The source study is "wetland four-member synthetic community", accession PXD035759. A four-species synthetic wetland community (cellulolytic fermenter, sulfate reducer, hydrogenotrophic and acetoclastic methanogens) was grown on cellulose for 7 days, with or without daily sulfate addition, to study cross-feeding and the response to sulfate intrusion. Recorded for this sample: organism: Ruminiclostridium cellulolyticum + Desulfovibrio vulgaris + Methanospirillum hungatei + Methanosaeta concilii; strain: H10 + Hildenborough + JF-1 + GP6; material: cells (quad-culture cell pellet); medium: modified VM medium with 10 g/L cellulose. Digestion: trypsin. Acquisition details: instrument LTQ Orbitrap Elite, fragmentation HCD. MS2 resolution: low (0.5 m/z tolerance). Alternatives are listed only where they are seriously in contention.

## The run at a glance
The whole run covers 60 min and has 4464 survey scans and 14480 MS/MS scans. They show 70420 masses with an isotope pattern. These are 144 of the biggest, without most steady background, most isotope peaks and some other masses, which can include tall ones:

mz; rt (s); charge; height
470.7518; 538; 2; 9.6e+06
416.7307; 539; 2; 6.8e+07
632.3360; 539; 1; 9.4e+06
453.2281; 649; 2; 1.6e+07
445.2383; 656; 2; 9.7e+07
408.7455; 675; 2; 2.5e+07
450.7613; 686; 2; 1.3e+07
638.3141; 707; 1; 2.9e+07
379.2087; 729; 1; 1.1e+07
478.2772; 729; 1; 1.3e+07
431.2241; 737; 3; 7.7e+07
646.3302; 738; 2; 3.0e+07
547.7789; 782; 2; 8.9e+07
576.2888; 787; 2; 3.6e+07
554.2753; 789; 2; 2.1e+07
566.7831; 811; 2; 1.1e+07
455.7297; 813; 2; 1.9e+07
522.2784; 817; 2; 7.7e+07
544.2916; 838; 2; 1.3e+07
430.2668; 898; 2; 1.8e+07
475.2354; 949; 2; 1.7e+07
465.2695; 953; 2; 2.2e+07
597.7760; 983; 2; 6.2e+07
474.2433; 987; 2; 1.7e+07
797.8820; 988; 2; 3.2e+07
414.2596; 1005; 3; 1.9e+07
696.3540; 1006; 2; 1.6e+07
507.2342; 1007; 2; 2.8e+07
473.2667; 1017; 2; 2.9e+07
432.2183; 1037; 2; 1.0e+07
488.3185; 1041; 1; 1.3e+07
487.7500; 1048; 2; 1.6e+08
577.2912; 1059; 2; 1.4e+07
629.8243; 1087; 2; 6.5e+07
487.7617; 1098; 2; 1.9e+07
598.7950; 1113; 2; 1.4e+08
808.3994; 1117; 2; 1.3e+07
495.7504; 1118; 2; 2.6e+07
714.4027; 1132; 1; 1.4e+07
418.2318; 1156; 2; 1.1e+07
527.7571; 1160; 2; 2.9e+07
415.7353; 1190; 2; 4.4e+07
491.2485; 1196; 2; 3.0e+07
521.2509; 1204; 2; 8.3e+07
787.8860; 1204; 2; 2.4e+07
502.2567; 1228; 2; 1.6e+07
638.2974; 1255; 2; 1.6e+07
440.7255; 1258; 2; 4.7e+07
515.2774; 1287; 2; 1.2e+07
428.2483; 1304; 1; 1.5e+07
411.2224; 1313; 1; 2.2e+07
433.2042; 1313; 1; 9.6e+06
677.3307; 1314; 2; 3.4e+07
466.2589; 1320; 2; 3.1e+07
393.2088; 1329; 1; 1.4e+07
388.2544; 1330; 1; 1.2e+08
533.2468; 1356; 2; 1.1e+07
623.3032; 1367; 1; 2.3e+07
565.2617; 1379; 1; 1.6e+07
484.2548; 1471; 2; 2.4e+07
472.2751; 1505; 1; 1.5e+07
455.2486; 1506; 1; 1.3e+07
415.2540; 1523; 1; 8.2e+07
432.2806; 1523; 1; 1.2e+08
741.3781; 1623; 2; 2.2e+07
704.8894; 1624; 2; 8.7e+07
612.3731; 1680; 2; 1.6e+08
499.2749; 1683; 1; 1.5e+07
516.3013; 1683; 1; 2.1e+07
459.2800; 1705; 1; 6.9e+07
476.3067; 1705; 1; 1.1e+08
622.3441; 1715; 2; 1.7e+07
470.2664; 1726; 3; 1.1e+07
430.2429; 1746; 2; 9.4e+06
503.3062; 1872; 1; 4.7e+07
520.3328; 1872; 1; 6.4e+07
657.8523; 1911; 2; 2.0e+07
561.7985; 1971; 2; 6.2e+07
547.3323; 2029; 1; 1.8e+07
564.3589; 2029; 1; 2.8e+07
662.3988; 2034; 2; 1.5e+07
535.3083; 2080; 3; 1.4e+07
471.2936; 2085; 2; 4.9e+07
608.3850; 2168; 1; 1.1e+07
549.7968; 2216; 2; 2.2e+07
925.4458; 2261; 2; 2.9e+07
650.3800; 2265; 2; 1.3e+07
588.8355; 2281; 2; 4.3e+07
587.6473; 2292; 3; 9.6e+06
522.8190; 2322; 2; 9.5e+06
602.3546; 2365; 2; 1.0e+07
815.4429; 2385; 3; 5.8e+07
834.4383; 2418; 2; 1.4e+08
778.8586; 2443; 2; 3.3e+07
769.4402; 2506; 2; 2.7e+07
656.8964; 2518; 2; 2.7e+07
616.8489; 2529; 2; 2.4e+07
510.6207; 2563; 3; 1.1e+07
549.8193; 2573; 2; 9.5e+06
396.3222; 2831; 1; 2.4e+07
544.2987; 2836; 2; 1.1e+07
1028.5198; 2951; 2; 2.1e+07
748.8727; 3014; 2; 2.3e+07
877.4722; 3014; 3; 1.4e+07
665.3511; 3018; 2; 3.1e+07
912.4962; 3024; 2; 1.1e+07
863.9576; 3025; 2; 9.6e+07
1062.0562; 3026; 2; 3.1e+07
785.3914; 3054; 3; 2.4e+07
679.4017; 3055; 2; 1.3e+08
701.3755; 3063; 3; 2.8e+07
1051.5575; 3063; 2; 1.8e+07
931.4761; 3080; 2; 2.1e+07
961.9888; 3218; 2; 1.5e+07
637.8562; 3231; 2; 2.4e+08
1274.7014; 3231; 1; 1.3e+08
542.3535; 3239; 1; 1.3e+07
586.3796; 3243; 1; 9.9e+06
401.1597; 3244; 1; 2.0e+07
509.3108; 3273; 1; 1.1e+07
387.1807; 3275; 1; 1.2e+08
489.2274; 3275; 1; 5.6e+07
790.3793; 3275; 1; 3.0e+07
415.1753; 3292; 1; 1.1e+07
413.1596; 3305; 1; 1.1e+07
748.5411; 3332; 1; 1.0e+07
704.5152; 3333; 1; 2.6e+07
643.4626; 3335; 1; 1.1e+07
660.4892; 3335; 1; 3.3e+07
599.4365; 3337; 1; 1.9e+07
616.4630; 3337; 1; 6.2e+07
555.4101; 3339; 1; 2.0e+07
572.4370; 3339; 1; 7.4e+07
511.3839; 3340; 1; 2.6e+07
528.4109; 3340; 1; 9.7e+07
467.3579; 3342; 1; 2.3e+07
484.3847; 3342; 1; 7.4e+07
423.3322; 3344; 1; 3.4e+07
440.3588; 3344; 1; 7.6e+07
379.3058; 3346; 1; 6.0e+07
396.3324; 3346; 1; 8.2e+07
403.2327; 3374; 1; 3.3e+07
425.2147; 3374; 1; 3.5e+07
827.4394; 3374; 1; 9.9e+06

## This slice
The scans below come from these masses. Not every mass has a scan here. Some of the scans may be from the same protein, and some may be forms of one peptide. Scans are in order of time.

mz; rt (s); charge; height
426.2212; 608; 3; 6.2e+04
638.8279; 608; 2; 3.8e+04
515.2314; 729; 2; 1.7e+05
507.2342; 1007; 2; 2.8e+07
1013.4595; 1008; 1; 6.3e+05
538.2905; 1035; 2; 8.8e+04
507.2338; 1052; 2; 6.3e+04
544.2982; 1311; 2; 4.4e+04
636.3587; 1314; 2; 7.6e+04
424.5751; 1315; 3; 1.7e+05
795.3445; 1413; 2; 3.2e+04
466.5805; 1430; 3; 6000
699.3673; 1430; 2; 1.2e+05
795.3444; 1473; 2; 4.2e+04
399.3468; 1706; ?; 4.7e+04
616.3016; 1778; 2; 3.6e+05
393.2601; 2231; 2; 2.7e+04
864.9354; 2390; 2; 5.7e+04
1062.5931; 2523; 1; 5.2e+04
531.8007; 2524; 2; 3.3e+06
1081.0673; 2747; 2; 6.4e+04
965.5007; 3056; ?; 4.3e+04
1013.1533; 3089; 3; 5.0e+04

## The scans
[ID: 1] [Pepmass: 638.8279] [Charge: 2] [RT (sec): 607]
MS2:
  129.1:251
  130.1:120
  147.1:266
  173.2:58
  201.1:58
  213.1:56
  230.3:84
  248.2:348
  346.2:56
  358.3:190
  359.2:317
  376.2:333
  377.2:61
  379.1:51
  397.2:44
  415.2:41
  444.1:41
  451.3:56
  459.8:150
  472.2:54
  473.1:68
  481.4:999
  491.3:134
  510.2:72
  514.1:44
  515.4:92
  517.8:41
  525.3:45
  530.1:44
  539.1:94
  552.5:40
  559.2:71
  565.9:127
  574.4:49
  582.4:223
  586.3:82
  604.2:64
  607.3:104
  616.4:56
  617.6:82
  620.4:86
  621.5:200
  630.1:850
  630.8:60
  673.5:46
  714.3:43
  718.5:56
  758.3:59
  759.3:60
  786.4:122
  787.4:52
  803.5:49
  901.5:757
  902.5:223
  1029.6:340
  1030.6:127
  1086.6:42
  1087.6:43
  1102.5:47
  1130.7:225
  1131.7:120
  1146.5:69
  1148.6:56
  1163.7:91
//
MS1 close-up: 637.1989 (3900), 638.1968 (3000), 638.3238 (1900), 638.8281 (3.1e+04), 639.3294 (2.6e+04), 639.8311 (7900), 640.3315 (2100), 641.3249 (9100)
Shortlist: {"LSDSRNIDQTK": "99%"}
From: Stage II sporulation protein R (Ccel_0292, B8I599)
Explained peaks:
481.4: y8 2+
630.1: precursor-H2O 2+
901.5: b8
248.2: y2
1029.6: b9
376.2: y3
147.1: y1
129.1: y1-H2O
1130.7: b10
582.4: y10 2+
902.5: b8 isotope
358.3: y3-H2O
491.3: y4
565.9: b10 2+
1030.6: b9 isotope
786.4: b7
1131.7: b10 isotope
539.1: y9 2+
515.4: b9 2+
1163.7: y10
586.3: y5-H2O
559.2: b5
1146.5: y10-NH3
377.2: y3 isotope
173.2: a2
201.1: b2
718.5: y6
787.4: b7 isotope
673.5: b6

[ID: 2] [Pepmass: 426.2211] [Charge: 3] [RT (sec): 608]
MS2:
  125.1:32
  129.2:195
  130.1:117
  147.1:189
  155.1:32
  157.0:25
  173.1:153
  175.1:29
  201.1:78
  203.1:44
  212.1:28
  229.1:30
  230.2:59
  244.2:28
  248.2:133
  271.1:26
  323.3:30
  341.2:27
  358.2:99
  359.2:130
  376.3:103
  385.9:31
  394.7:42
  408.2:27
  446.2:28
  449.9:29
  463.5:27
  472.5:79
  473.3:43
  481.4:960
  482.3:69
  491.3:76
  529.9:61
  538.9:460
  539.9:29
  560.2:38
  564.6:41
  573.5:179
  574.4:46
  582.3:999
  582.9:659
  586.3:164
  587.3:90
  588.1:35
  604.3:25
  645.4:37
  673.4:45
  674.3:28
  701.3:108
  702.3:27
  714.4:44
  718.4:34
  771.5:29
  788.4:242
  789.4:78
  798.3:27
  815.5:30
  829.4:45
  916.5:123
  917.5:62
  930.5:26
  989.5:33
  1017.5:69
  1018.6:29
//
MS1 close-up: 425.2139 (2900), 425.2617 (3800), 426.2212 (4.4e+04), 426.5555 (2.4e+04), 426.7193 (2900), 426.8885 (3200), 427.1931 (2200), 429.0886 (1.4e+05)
Same neutral mass as scan 1, at another charge and at about the same time. The peaks in common include that scan's y1, y2, y3, y4, y6, y8 2+, y9 2+ and y10 2+.
Shortlist: {"LSDSRNIDQTK": "99%"}
From: Stage II sporulation protein R (Ccel_0292, B8I599)
Explained peaks:
582.3: y10 2+
481.4: y8 2+
538.9: y9 2+
129.2: y1-H2O
147.1: y1
573.5: y10-H2O 2+
586.3: y5-H2O
173.1: a2
248.2: y2
359.2: y3-NH3
701.3: y6-NH3
376.3: y3
358.2: y3-H2O
201.1: b2
491.3: y4
230.2: y2-H2O
673.4: b6
718.4: y6
702.3: y6-NH3 isotope
604.3: y5

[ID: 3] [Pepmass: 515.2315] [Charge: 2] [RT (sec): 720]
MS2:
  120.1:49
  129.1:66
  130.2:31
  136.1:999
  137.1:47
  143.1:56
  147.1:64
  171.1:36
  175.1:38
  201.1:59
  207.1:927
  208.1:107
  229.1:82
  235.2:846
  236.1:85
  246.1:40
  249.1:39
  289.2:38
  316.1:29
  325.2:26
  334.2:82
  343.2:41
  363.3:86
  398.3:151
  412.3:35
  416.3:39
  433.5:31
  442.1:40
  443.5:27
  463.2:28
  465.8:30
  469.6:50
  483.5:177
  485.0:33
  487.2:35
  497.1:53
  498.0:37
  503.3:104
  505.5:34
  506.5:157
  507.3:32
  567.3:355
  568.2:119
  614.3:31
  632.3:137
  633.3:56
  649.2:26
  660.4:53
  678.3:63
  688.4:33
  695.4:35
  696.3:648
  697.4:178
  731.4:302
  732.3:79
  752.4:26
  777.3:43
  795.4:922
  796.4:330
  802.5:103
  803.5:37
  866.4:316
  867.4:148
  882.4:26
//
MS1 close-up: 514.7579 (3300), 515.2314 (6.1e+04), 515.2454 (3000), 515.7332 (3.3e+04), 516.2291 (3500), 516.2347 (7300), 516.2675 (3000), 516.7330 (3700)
Shortlist: {"YAVEGM(+15.99)TDK": "99%"}
From: Pyrophosphate--fructose 6-phosphate 1-phosphotransferase (pfp, B8I4R1)
Explained peaks:
207.1: a2
795.4: y7
235.2: b2
696.3: y6
567.3: y5
796.4: y7 isotope
866.4: y8
697.4: y6 isotope
506.5: precursor-H2O 2+
398.3: y7 2+
867.4: y8 isotope
568.2: y5 isotope
363.3: y3
334.2: b3
147.1: y1
678.3: y6-H2O
777.3: y7-H2O
316.1: b3-H2O
463.2: b4
649.2: b6-H2O

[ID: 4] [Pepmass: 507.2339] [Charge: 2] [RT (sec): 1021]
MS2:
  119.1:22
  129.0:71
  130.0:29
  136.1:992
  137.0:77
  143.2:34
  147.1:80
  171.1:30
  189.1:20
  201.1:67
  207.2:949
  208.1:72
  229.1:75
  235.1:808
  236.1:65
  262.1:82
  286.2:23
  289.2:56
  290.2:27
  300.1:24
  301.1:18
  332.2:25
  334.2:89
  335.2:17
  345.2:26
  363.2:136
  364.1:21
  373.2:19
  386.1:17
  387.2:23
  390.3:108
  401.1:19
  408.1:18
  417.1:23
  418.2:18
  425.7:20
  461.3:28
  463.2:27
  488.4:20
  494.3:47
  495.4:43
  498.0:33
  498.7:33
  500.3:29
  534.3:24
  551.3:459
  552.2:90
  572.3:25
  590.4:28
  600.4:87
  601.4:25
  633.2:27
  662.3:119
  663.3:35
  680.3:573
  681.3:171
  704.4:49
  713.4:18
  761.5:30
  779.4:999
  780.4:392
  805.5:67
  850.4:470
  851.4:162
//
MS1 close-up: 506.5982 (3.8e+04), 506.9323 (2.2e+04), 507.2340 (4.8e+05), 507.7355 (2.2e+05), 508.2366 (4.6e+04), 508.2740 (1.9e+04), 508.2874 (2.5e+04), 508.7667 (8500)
Against scan 3, the neutral mass is about 16.00 Da lighter. Shared peaks include scan 3's b2, b3, b4, y1 and y3. Shifted by that mass, divided by the ion's charge: that scan's y5 to 551.3, y6 to 680.3, y7 to 779.4, y7 2+ to 390.3, y8 to 850.4.
Shortlist: {"YAVEGMTDK": "99%"}
From: Pyrophosphate--fructose 6-phosphate 1-phosphotransferase (pfp, B8I4R1)
Explained peaks:
779.4: y7
207.2: a2
235.1: b2
680.3: y6
850.4: y8
551.3: y5
780.4: y7 isotope
681.3: y6 isotope
851.4: y8 isotope
363.2: y3
662.3: y6-H2O
390.3: y7 2+
552.2: y5 isotope
334.2: b3
262.1: y2
147.1: y1
129.0: y1-H2O
494.3: y4
633.2: b6-H2O
463.2: b4
345.2: y3-H2O
534.3: y5-NH3
364.1: y3 isotope
425.7: y8 2+

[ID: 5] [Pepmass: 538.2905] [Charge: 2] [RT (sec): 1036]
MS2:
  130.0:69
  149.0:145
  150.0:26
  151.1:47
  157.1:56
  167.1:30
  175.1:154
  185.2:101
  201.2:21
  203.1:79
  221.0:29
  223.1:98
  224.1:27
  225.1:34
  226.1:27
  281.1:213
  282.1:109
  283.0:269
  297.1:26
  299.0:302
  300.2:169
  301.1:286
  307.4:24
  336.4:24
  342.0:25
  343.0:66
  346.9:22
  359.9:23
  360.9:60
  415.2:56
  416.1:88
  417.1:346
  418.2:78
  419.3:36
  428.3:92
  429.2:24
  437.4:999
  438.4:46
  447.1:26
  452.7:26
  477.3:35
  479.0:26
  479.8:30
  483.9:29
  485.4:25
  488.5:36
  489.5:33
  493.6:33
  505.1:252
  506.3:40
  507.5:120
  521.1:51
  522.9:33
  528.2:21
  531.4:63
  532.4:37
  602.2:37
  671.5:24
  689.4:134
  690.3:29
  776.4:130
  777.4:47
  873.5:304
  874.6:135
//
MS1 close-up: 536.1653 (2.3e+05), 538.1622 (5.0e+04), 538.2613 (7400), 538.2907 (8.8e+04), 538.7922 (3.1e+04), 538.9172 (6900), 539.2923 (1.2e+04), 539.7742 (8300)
Shortlist: {"TTPSSALGSVR": "99%"}
From: Pyrophosphate--fructose 6-phosphate 1-phosphotransferase (pfp, B8I4R1)
Explained peaks:
437.4: y9 2+
873.5: y9
300.2: b3
175.1: y1 or a2
874.6: y9 isotope
689.4: y7
776.4: y8
185.2: b2-H2O
428.3: y9-H2O 2+
203.1: b2
418.2: y4
531.4: y5
157.1: y1-H2O
777.4: y8 isotope
690.3: y7 isotope
671.5: y7-H2O

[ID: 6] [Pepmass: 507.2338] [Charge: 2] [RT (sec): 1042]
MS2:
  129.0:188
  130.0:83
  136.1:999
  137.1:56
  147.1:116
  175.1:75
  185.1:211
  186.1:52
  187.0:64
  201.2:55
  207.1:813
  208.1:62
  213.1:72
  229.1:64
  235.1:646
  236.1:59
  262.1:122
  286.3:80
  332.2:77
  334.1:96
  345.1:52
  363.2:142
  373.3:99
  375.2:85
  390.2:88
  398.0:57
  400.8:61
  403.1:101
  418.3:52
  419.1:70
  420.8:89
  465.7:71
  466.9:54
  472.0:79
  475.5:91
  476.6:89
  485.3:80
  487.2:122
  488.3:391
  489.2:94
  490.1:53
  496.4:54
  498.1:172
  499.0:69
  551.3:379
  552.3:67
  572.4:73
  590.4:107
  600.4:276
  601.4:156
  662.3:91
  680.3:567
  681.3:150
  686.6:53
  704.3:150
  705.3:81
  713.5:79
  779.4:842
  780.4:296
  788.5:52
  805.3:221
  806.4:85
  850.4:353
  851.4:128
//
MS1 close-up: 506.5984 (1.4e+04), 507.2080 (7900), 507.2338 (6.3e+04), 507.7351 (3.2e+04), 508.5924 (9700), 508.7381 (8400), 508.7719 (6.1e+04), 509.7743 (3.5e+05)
Same precursor as scan 4 and at about the same time. The peaks in common include that scan's y1, y2, y3, y5, y6, y7, y7 2+ and y8.
Shortlist: {"YAVEGMTDK": "99%"}
From: Pyrophosphate--fructose 6-phosphate 1-phosphotransferase (pfp, B8I4R1)
Explained peaks:
779.4: y7
207.1: a2
235.1: b2
680.3: y6
551.3: y5
850.4: y8
780.4: y7 isotope
129.0: y1-H2O
681.3: y6 isotope
363.2: y3
851.4: y8 isotope
262.1: y2
147.1: y1
334.1: b3
662.3: y6-H2O
390.2: y7 2+
552.3: y5 isotope
345.1: y3-H2O

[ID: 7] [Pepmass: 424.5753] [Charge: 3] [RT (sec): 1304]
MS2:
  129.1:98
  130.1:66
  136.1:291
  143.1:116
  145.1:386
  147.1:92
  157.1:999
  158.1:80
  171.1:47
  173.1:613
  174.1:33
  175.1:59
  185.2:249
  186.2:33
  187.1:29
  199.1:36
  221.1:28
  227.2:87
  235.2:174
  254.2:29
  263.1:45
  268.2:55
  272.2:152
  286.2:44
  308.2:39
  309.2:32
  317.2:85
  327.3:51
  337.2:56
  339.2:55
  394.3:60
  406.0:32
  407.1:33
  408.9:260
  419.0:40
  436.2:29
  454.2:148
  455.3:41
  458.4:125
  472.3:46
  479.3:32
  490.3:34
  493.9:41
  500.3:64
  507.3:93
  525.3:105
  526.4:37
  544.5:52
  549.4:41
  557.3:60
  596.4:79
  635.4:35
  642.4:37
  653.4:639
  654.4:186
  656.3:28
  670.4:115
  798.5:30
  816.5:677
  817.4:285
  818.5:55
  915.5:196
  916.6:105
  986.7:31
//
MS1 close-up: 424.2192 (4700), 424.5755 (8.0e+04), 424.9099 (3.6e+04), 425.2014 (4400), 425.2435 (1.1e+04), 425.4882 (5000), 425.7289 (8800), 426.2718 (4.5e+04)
Shortlist: {"AITAVYGAAHGIK": "99%"}
From: Pyrophosphate--fructose 6-phosphate 1-phosphotransferase (pfp, B8I4R1)
Explained peaks:
157.1: a2
816.5: y8
653.4: y7
136.1: immonium Y
817.4: y8 isotope
408.9: y8 2+
185.2: b2
915.5: y9
654.4: y7 isotope
454.2: y4
458.4: y9 2+
916.6: y9 isotope
525.3: y5
129.1: y1-H2O
147.1: y1
317.2: y3
596.4: y6
268.2: b3-H2O
544.5: y11 2+
327.3: y7 2+
286.2: b3
493.9: y10 2+
455.3: y4 isotope
526.4: y5 isotope
986.7: y10

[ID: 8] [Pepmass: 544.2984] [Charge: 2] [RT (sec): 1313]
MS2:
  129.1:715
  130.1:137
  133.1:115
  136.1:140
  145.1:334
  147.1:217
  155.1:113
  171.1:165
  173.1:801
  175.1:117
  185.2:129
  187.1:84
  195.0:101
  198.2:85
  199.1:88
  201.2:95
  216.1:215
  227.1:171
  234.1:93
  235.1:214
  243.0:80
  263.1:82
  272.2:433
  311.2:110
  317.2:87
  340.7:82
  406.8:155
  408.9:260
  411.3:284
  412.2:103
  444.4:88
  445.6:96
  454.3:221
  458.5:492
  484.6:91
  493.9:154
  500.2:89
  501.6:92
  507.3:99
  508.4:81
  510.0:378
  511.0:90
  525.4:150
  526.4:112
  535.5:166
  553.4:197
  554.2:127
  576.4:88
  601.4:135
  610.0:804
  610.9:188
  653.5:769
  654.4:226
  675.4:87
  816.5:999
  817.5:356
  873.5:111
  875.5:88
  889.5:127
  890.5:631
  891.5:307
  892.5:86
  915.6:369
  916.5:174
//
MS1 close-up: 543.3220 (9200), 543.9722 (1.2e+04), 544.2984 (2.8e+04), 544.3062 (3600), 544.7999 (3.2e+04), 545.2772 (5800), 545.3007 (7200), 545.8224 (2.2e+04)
Against scan 7, the neutral mass is about 184.12 Da lighter. Shared peaks include that scan's y4, y5, y7, y8, y8 2+, y9, y9 2+ and y10 2+.
Shortlist: {"TAVYGAAHGIK": "99%"}
From: Pyrophosphate--fructose 6-phosphate 1-phosphotransferase (pfp, B8I4R1)
Explained peaks:
816.5: y8
173.1: b2
653.5: y7
129.1: y1-H2O
458.5: y9 2+
272.2: b3
915.6: y9
817.5: y8 isotope
145.1: a2
408.9: y8 2+
654.4: y7 isotope
454.3: y4
147.1: y1
916.5: y9 isotope
535.5: precursor-H2O 2+
493.9: y10 2+
525.4: y5
136.1: immonium Y
155.1: b2-H2O
317.2: y3
243.0: y2-NH3

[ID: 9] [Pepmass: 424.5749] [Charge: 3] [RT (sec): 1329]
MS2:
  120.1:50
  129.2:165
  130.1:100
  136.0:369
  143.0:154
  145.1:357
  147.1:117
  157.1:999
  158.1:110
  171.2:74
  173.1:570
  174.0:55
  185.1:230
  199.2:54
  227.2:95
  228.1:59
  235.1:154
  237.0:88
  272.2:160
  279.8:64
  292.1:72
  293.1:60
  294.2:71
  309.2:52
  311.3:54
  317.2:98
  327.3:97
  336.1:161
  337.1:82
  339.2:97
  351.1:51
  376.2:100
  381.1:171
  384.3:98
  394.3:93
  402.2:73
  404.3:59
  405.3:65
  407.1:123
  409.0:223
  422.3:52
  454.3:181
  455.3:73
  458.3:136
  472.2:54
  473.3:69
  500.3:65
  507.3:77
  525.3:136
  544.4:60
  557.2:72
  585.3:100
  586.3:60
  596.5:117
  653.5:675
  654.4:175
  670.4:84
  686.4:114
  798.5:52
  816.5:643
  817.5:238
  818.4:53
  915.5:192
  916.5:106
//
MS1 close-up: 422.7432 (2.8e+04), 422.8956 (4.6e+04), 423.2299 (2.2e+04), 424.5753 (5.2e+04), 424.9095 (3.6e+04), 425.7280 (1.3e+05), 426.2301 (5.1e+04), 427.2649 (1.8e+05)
Same precursor as scan 7 and at about the same time. Shared peaks include that scan's y6, y7, y7 2+, y8, y8 2+, y9, y9 2+ and y11 2+.
Shortlist: {"AITAVYGAAHGIK": "99%"}
From: Pyrophosphate--fructose 6-phosphate 1-phosphotransferase (pfp, B8I4R1)
Explained peaks:
157.1: a2
653.5: y7
816.5: y8
136.0: immonium Y
817.5: y8 isotope
185.1: b2
409.0: y8 2+
915.5: y9
454.3: y4
654.4: y7 isotope
129.2: y1-H2O
458.3: y9 2+
525.3: y5
596.5: y6
147.1: y1
916.5: y9 isotope
317.2: y3
327.3: y7 2+
455.3: y4 isotope
544.4: y11 2+

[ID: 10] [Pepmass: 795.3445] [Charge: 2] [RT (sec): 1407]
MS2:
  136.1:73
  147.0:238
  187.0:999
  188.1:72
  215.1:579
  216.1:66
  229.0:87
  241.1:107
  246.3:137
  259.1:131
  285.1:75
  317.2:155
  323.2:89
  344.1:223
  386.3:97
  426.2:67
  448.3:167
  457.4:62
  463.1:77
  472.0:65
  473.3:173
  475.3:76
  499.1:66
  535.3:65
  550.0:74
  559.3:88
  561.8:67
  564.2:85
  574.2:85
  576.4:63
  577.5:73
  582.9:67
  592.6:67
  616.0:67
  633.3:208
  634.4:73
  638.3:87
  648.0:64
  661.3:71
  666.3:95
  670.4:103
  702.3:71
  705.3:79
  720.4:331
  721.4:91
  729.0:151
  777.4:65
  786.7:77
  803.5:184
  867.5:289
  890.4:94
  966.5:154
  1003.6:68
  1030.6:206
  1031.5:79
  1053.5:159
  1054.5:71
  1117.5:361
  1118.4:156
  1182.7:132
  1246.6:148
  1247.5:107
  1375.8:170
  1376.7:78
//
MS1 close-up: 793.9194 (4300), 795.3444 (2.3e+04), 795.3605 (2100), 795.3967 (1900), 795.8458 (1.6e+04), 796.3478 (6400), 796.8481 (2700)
Shortlist: {"DVEESYM(+15.99)SGQMAVK": "99%"}
From: Pyrophosphate--fructose 6-phosphate 1-phosphotransferase (pfp, B8I4R1)
Explained peaks:
187.0: a2
215.1: b2
1117.5: y10
720.4: y7
867.5: y8
147.0: y1
344.1: b3
633.3: y6
1030.6: y9
473.3: b4
1375.8: y12
448.3: y4
1118.4: y10 isotope
317.2: y3
729.0: y13-H2O 2+
1246.6: y11
246.3: y2
1247.5: y11 isotope
721.4: y7 isotope
559.3: y10 2+ or y5-NH3
705.3: b6-H2O
1031.5: y9 isotope
1376.7: y12 isotope
634.4: y6 isotope
136.1: immonium Y
576.4: y5

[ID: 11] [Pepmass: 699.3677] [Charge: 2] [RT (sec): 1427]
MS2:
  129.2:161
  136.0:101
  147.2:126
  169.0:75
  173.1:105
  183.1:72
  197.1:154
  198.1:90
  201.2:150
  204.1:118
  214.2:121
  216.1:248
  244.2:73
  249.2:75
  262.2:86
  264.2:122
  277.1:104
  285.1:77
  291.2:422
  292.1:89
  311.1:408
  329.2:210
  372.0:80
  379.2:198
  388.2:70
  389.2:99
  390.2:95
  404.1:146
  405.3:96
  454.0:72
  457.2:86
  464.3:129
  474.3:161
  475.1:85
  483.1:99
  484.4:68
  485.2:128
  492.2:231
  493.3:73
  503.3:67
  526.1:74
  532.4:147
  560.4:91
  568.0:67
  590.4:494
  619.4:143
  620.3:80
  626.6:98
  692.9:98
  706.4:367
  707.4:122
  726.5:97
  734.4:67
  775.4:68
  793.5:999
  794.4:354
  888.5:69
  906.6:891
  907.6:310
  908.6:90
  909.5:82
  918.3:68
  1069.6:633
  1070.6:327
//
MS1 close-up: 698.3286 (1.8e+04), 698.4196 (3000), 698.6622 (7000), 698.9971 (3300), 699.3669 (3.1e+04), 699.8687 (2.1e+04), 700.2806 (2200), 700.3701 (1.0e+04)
Shortlist: {"LSQYLSSSQISGK": "99%"}
From: Beta-ketoacyl synthase (Ccel_0976, B8I978)
Explained peaks:
793.5: y8
906.6: y9
1069.6: y10
590.4: y11-H2O 2+
291.2: y3
311.1: b3-H2O
706.4: y7
794.4: y8 isotope
1070.6: y10 isotope
907.6: y9 isotope
492.2: b4
329.2: b3
129.2: y1-H2O
474.3: b4-H2O
201.2: b2
532.4: y5
404.1: y4
619.4: y6
464.3: a4
147.2: y1
707.4: y7 isotope
204.1: y2
136.0: immonium Y
493.3: b4 isotope
183.1: b2-H2O
454.0: y9 2+
388.2: y8-H2O 2+
888.5: y9-H2O
775.4: y8-H2O

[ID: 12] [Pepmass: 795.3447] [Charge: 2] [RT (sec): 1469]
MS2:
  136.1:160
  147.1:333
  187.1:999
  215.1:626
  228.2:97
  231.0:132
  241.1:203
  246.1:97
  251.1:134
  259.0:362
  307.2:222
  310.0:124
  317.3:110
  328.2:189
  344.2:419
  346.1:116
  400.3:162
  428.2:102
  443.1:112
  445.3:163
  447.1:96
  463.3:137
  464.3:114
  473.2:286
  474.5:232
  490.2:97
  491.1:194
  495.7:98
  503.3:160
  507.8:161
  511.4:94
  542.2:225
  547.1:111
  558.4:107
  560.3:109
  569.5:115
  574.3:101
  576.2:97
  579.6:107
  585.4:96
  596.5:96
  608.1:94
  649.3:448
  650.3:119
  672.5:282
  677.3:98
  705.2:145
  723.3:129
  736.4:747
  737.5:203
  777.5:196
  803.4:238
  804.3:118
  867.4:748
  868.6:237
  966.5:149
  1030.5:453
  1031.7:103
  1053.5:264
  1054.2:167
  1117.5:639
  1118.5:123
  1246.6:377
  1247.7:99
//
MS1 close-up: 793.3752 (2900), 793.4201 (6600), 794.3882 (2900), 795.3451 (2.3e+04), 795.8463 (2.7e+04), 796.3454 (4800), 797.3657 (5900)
Same precursor as scan 10. A modification may sit on another residue here, which would move the fragments between the two sites. Shared peaks include scan 10's b4, y1, y2, y3, y8, y9, y10 and y11.
Shortlist: {"DVEESYMSGQM(+15.99)AVK": "99%"}
From: Pyrophosphate--fructose 6-phosphate 1-phosphotransferase (pfp, B8I4R1)
Explained peaks:
187.1: a2
867.4: y8
736.4: y7
1117.5: y10
215.1: b2
1030.5: y9
649.3: y6
344.2: b3
1246.6: y11
147.1: y1
473.2: b4
868.6: y8 isotope
542.2: b5-H2O
737.5: y7 isotope
445.3: a4
136.1: immonium Y
705.2: b6-H2O
723.3: b6
1118.5: y10 isotope
650.3: y6 isotope
464.3: y4
317.3: y3
560.3: b5
1031.7: y9 isotope
574.3: y5-H2O
1247.7: y11 isotope
228.2: y2-H2O
246.1: y2

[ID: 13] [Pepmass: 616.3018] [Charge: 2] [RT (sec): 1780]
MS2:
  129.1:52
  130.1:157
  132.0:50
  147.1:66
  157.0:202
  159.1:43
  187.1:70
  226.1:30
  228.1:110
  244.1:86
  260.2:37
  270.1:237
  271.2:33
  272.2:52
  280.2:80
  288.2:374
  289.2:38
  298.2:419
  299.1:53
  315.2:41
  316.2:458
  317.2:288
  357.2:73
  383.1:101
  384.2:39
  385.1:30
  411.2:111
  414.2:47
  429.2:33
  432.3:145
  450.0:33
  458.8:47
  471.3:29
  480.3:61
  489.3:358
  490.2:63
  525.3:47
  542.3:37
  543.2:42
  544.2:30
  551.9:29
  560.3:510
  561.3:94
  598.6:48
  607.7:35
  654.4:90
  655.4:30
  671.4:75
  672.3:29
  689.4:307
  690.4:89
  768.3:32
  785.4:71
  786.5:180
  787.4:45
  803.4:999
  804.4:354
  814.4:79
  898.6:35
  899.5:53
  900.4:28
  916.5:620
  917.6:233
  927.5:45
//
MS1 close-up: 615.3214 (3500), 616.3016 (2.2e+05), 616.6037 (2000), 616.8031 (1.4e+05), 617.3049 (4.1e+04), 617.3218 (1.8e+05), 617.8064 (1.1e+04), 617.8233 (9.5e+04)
Shortlist: {"EWINEAGN(+0.98)GLK": "99%"}
From: Pyrophosphate--fructose 6-phosphate 1-phosphotransferase (pfp, B8I4R1)
Explained peaks:
803.4: y8
916.5: y9
560.3: y6
316.2: b2
298.2: b2-H2O
288.2: a2
489.3: y5
804.4: y8 isotope
689.4: y7
317.2: y3
917.6: y9 isotope
786.5: y8-NH3
130.1: y1-NH3
432.3: y4
411.2: b3-H2O
561.3: y6 isotope
654.4: b5-H2O
690.4: y7 isotope
671.4: y7-H2O
785.4: y8-H2O
147.1: y1
490.2: y5 isotope
899.5: y9-NH3
129.1: y1-H2O
414.2: y4-H2O
525.3: b4-H2O
458.8: y9 2+
787.4: y8-NH3 isotope
159.1: immonium W
543.2: b4
542.3: y6-H2O
260.2: y2
429.2: b3
551.9: y10 2+
471.3: y5-H2O
900.4: y9-NH3 isotope

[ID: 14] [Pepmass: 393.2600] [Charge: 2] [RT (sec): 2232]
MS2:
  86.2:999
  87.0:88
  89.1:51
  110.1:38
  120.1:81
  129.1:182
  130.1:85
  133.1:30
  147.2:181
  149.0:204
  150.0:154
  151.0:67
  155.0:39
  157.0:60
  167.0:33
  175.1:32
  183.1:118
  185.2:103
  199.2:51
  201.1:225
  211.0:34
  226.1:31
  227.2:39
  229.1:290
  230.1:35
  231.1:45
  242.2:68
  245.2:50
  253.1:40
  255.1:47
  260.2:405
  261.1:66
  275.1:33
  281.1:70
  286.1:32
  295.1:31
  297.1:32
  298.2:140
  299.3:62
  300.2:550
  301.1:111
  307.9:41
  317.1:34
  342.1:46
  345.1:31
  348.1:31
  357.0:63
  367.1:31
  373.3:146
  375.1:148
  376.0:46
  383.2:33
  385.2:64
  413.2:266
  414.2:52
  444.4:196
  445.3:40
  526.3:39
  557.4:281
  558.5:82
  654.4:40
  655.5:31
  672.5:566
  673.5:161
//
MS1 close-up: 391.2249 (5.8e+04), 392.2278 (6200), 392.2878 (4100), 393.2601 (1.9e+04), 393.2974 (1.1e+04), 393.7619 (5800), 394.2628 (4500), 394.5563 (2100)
Shortlist: {"IEVALLK": "95%"}
From: Putative RNA methylase (Ccel_2429, B8I5M3)
Explained peaks:
672.5: y6
260.2: y2
413.2: b4
444.4: y4
129.1: y1-H2O
147.2: y1
673.5: y6 isotope
373.3: y3
242.2: y2-H2O
414.2: b4 isotope
445.3: y4 isotope
654.4: y6-H2O

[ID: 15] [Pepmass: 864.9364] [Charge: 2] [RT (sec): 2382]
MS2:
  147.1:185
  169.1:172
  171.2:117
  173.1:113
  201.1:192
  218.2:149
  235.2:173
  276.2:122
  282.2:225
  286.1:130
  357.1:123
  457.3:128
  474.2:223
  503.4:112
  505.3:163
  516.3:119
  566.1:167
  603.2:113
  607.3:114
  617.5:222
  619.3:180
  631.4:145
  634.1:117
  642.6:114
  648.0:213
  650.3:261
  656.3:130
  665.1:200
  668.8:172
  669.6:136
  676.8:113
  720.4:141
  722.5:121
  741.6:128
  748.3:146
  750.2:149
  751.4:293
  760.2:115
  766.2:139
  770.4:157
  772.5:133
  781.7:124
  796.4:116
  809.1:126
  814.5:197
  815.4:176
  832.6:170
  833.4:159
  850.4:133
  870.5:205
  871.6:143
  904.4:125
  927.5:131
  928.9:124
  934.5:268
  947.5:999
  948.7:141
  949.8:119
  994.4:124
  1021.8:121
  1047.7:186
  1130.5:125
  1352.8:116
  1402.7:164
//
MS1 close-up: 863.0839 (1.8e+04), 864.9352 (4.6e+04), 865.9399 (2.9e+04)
Shortlist: {"VYNTGM(+15.99)ITILEVM(+15.99)GR": "90%"}
From: Pyrophosphate--fructose 6-phosphate 1-phosphotransferase (pfp, B8I4R1)
Explained peaks:
934.5: y8
665.1: b6-NH3
1047.7: y9
235.2: a2
833.4: y7
720.4: y6
1352.8: y12
607.3: y5

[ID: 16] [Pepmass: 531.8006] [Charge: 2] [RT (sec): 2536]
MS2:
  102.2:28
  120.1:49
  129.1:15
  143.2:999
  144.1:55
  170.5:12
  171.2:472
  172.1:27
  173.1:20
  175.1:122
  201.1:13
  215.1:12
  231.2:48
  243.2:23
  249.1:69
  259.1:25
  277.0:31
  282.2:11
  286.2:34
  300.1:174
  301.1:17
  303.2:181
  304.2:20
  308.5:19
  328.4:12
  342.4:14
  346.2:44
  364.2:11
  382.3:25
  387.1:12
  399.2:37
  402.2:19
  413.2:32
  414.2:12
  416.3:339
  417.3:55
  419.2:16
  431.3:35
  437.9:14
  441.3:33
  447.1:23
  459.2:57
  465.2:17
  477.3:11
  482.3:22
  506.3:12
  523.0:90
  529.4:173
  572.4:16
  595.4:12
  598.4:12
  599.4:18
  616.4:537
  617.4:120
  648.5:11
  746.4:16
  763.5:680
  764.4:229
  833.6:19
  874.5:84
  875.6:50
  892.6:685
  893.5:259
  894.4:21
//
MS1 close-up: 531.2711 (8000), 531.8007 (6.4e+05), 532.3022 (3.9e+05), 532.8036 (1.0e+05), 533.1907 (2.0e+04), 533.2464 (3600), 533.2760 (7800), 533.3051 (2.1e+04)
Shortlist: {"GIEFSLLQR": "99%"}
From: Pyrophosphate--fructose 6-phosphate 1-phosphotransferase (pfp, B8I4R1)
Explained peaks:
143.2: a2
892.6: y7
763.5: y6
616.4: y5
171.2: b2
416.3: y3
893.5: y7 isotope
764.4: y6 isotope
303.2: y2
300.1: b3
529.4: y4
175.1: y1
617.4: y5 isotope
523.0: precursor-H2O 2+
874.5: y7-H2O
417.3: y3 isotope
120.1: immonium F
399.2: y3-NH3
286.2: y2-NH3
382.3: y6 2+

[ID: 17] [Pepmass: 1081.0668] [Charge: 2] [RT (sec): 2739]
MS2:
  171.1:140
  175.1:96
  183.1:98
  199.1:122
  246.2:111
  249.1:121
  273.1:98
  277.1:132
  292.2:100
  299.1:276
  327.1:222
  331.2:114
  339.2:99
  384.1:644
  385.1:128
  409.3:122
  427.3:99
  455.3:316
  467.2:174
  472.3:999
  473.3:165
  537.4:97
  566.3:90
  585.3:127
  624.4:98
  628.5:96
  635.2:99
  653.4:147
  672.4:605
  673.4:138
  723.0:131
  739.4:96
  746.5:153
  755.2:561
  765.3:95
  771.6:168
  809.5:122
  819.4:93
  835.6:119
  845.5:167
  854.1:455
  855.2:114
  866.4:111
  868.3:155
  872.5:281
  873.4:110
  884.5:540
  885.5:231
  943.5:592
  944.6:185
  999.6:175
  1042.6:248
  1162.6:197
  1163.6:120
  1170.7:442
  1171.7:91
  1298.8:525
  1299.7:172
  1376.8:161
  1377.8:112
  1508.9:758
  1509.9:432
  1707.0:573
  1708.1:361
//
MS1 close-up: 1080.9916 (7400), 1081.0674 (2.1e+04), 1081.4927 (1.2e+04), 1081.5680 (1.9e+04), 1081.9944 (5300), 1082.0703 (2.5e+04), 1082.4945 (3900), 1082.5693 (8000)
Shortlist: none found

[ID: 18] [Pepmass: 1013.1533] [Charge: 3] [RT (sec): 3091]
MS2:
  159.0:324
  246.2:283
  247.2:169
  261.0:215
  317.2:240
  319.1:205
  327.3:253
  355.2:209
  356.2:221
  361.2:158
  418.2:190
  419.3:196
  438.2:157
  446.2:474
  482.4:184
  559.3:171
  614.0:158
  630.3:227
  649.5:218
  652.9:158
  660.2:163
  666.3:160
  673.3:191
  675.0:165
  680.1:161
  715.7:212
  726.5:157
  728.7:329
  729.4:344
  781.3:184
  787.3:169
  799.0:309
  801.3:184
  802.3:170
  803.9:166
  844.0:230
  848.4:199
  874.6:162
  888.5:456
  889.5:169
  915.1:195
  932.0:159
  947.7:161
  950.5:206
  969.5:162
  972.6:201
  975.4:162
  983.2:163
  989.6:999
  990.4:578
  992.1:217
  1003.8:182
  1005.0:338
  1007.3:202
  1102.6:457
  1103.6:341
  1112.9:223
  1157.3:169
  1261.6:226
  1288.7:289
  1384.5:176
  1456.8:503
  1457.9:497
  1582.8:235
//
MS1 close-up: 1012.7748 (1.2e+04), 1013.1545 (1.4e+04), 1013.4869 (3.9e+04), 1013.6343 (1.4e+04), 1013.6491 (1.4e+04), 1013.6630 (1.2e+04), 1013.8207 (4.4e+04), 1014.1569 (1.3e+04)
Shortlist: {"GNFVSNGEFGIQAMEPAWITSNQIEAAR": "90%"}
From: Large ribosomal subunit protein uL16 (rplP, B8I7Y6)
Explained peaks:
989.6: y9
990.4: y9 isotope
1456.8: y13
1457.9: y13 isotope
446.2: y4
1102.6: y10
888.5: y8
1103.6: y10 isotope
159.0: immonium W
1288.7: y11
246.2: y2
317.2: y3
319.1: b3
1007.3: precursor-H2O 3+
972.6: y9-NH3
418.2: b4
801.3: y7
559.3: y5
889.5: y8 isotope

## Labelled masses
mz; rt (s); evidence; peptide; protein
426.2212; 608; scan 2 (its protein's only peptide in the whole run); LSDSRNIDQTK; Stage II sporulation protein R (B8I599) (rests on one peptide)
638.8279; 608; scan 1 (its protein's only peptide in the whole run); LSDSRNIDQTK; Stage II sporulation protein R (B8I599) (rests on one peptide)
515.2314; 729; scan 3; YAVEGM(+15.99)TDK; pfp
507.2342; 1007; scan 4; YAVEGMTDK; pfp
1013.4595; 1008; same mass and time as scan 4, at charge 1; YAVEGMTDK; pfp
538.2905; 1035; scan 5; TTPSSALGSVR; pfp
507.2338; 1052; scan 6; YAVEGMTDK; pfp
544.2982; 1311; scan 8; TAVYGAAHGIK; pfp
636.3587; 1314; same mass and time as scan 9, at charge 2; AITAVYGAAHGIK; pfp
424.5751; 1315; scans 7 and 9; AITAVYGAAHGIK; pfp
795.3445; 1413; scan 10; DVEESYM(+15.99)SGQMAVK; pfp
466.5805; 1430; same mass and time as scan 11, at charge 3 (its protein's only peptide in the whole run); LSQYLSSSQISGK; Beta-ketoacyl synthase (B8I978) (rests on one peptide)
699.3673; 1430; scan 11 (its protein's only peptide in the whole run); LSQYLSSSQISGK; Beta-ketoacyl synthase (B8I978) (rests on one peptide)
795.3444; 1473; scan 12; DVEESYMSGQM(+15.99)AVK; pfp
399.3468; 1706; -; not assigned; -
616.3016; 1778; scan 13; EWINEAGN(+0.98)GLK; pfp
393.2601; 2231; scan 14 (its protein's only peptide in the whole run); IEVALLK; Putative RNA methylase (B8I5M3) (rests on one peptide)
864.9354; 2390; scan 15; VYNTGM(+15.99)ITILEVM(+15.99)GR; pfp
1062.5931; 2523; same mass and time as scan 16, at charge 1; GIEFSLLQR; pfp
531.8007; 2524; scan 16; GIEFSLLQR; pfp
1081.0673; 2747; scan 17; not assigned; -
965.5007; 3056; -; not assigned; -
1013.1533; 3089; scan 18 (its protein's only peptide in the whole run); GNFVSNGEFGIQAMEPAWITSNQIEAAR; rplP (rests on one peptide)

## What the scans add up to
- Scans 3, 4, 5, 6, 7, 8, 9, 10, 12, 13, 15 and 16: 8 peptides of Pyrophosphate--fructose 6-phosphate 1-phosphotransferase (pfp, B8I4R1). These scans cover residues 36-48, 71-81, 177-191, 295-303, 313-335 and 369-379 of its 415 residues.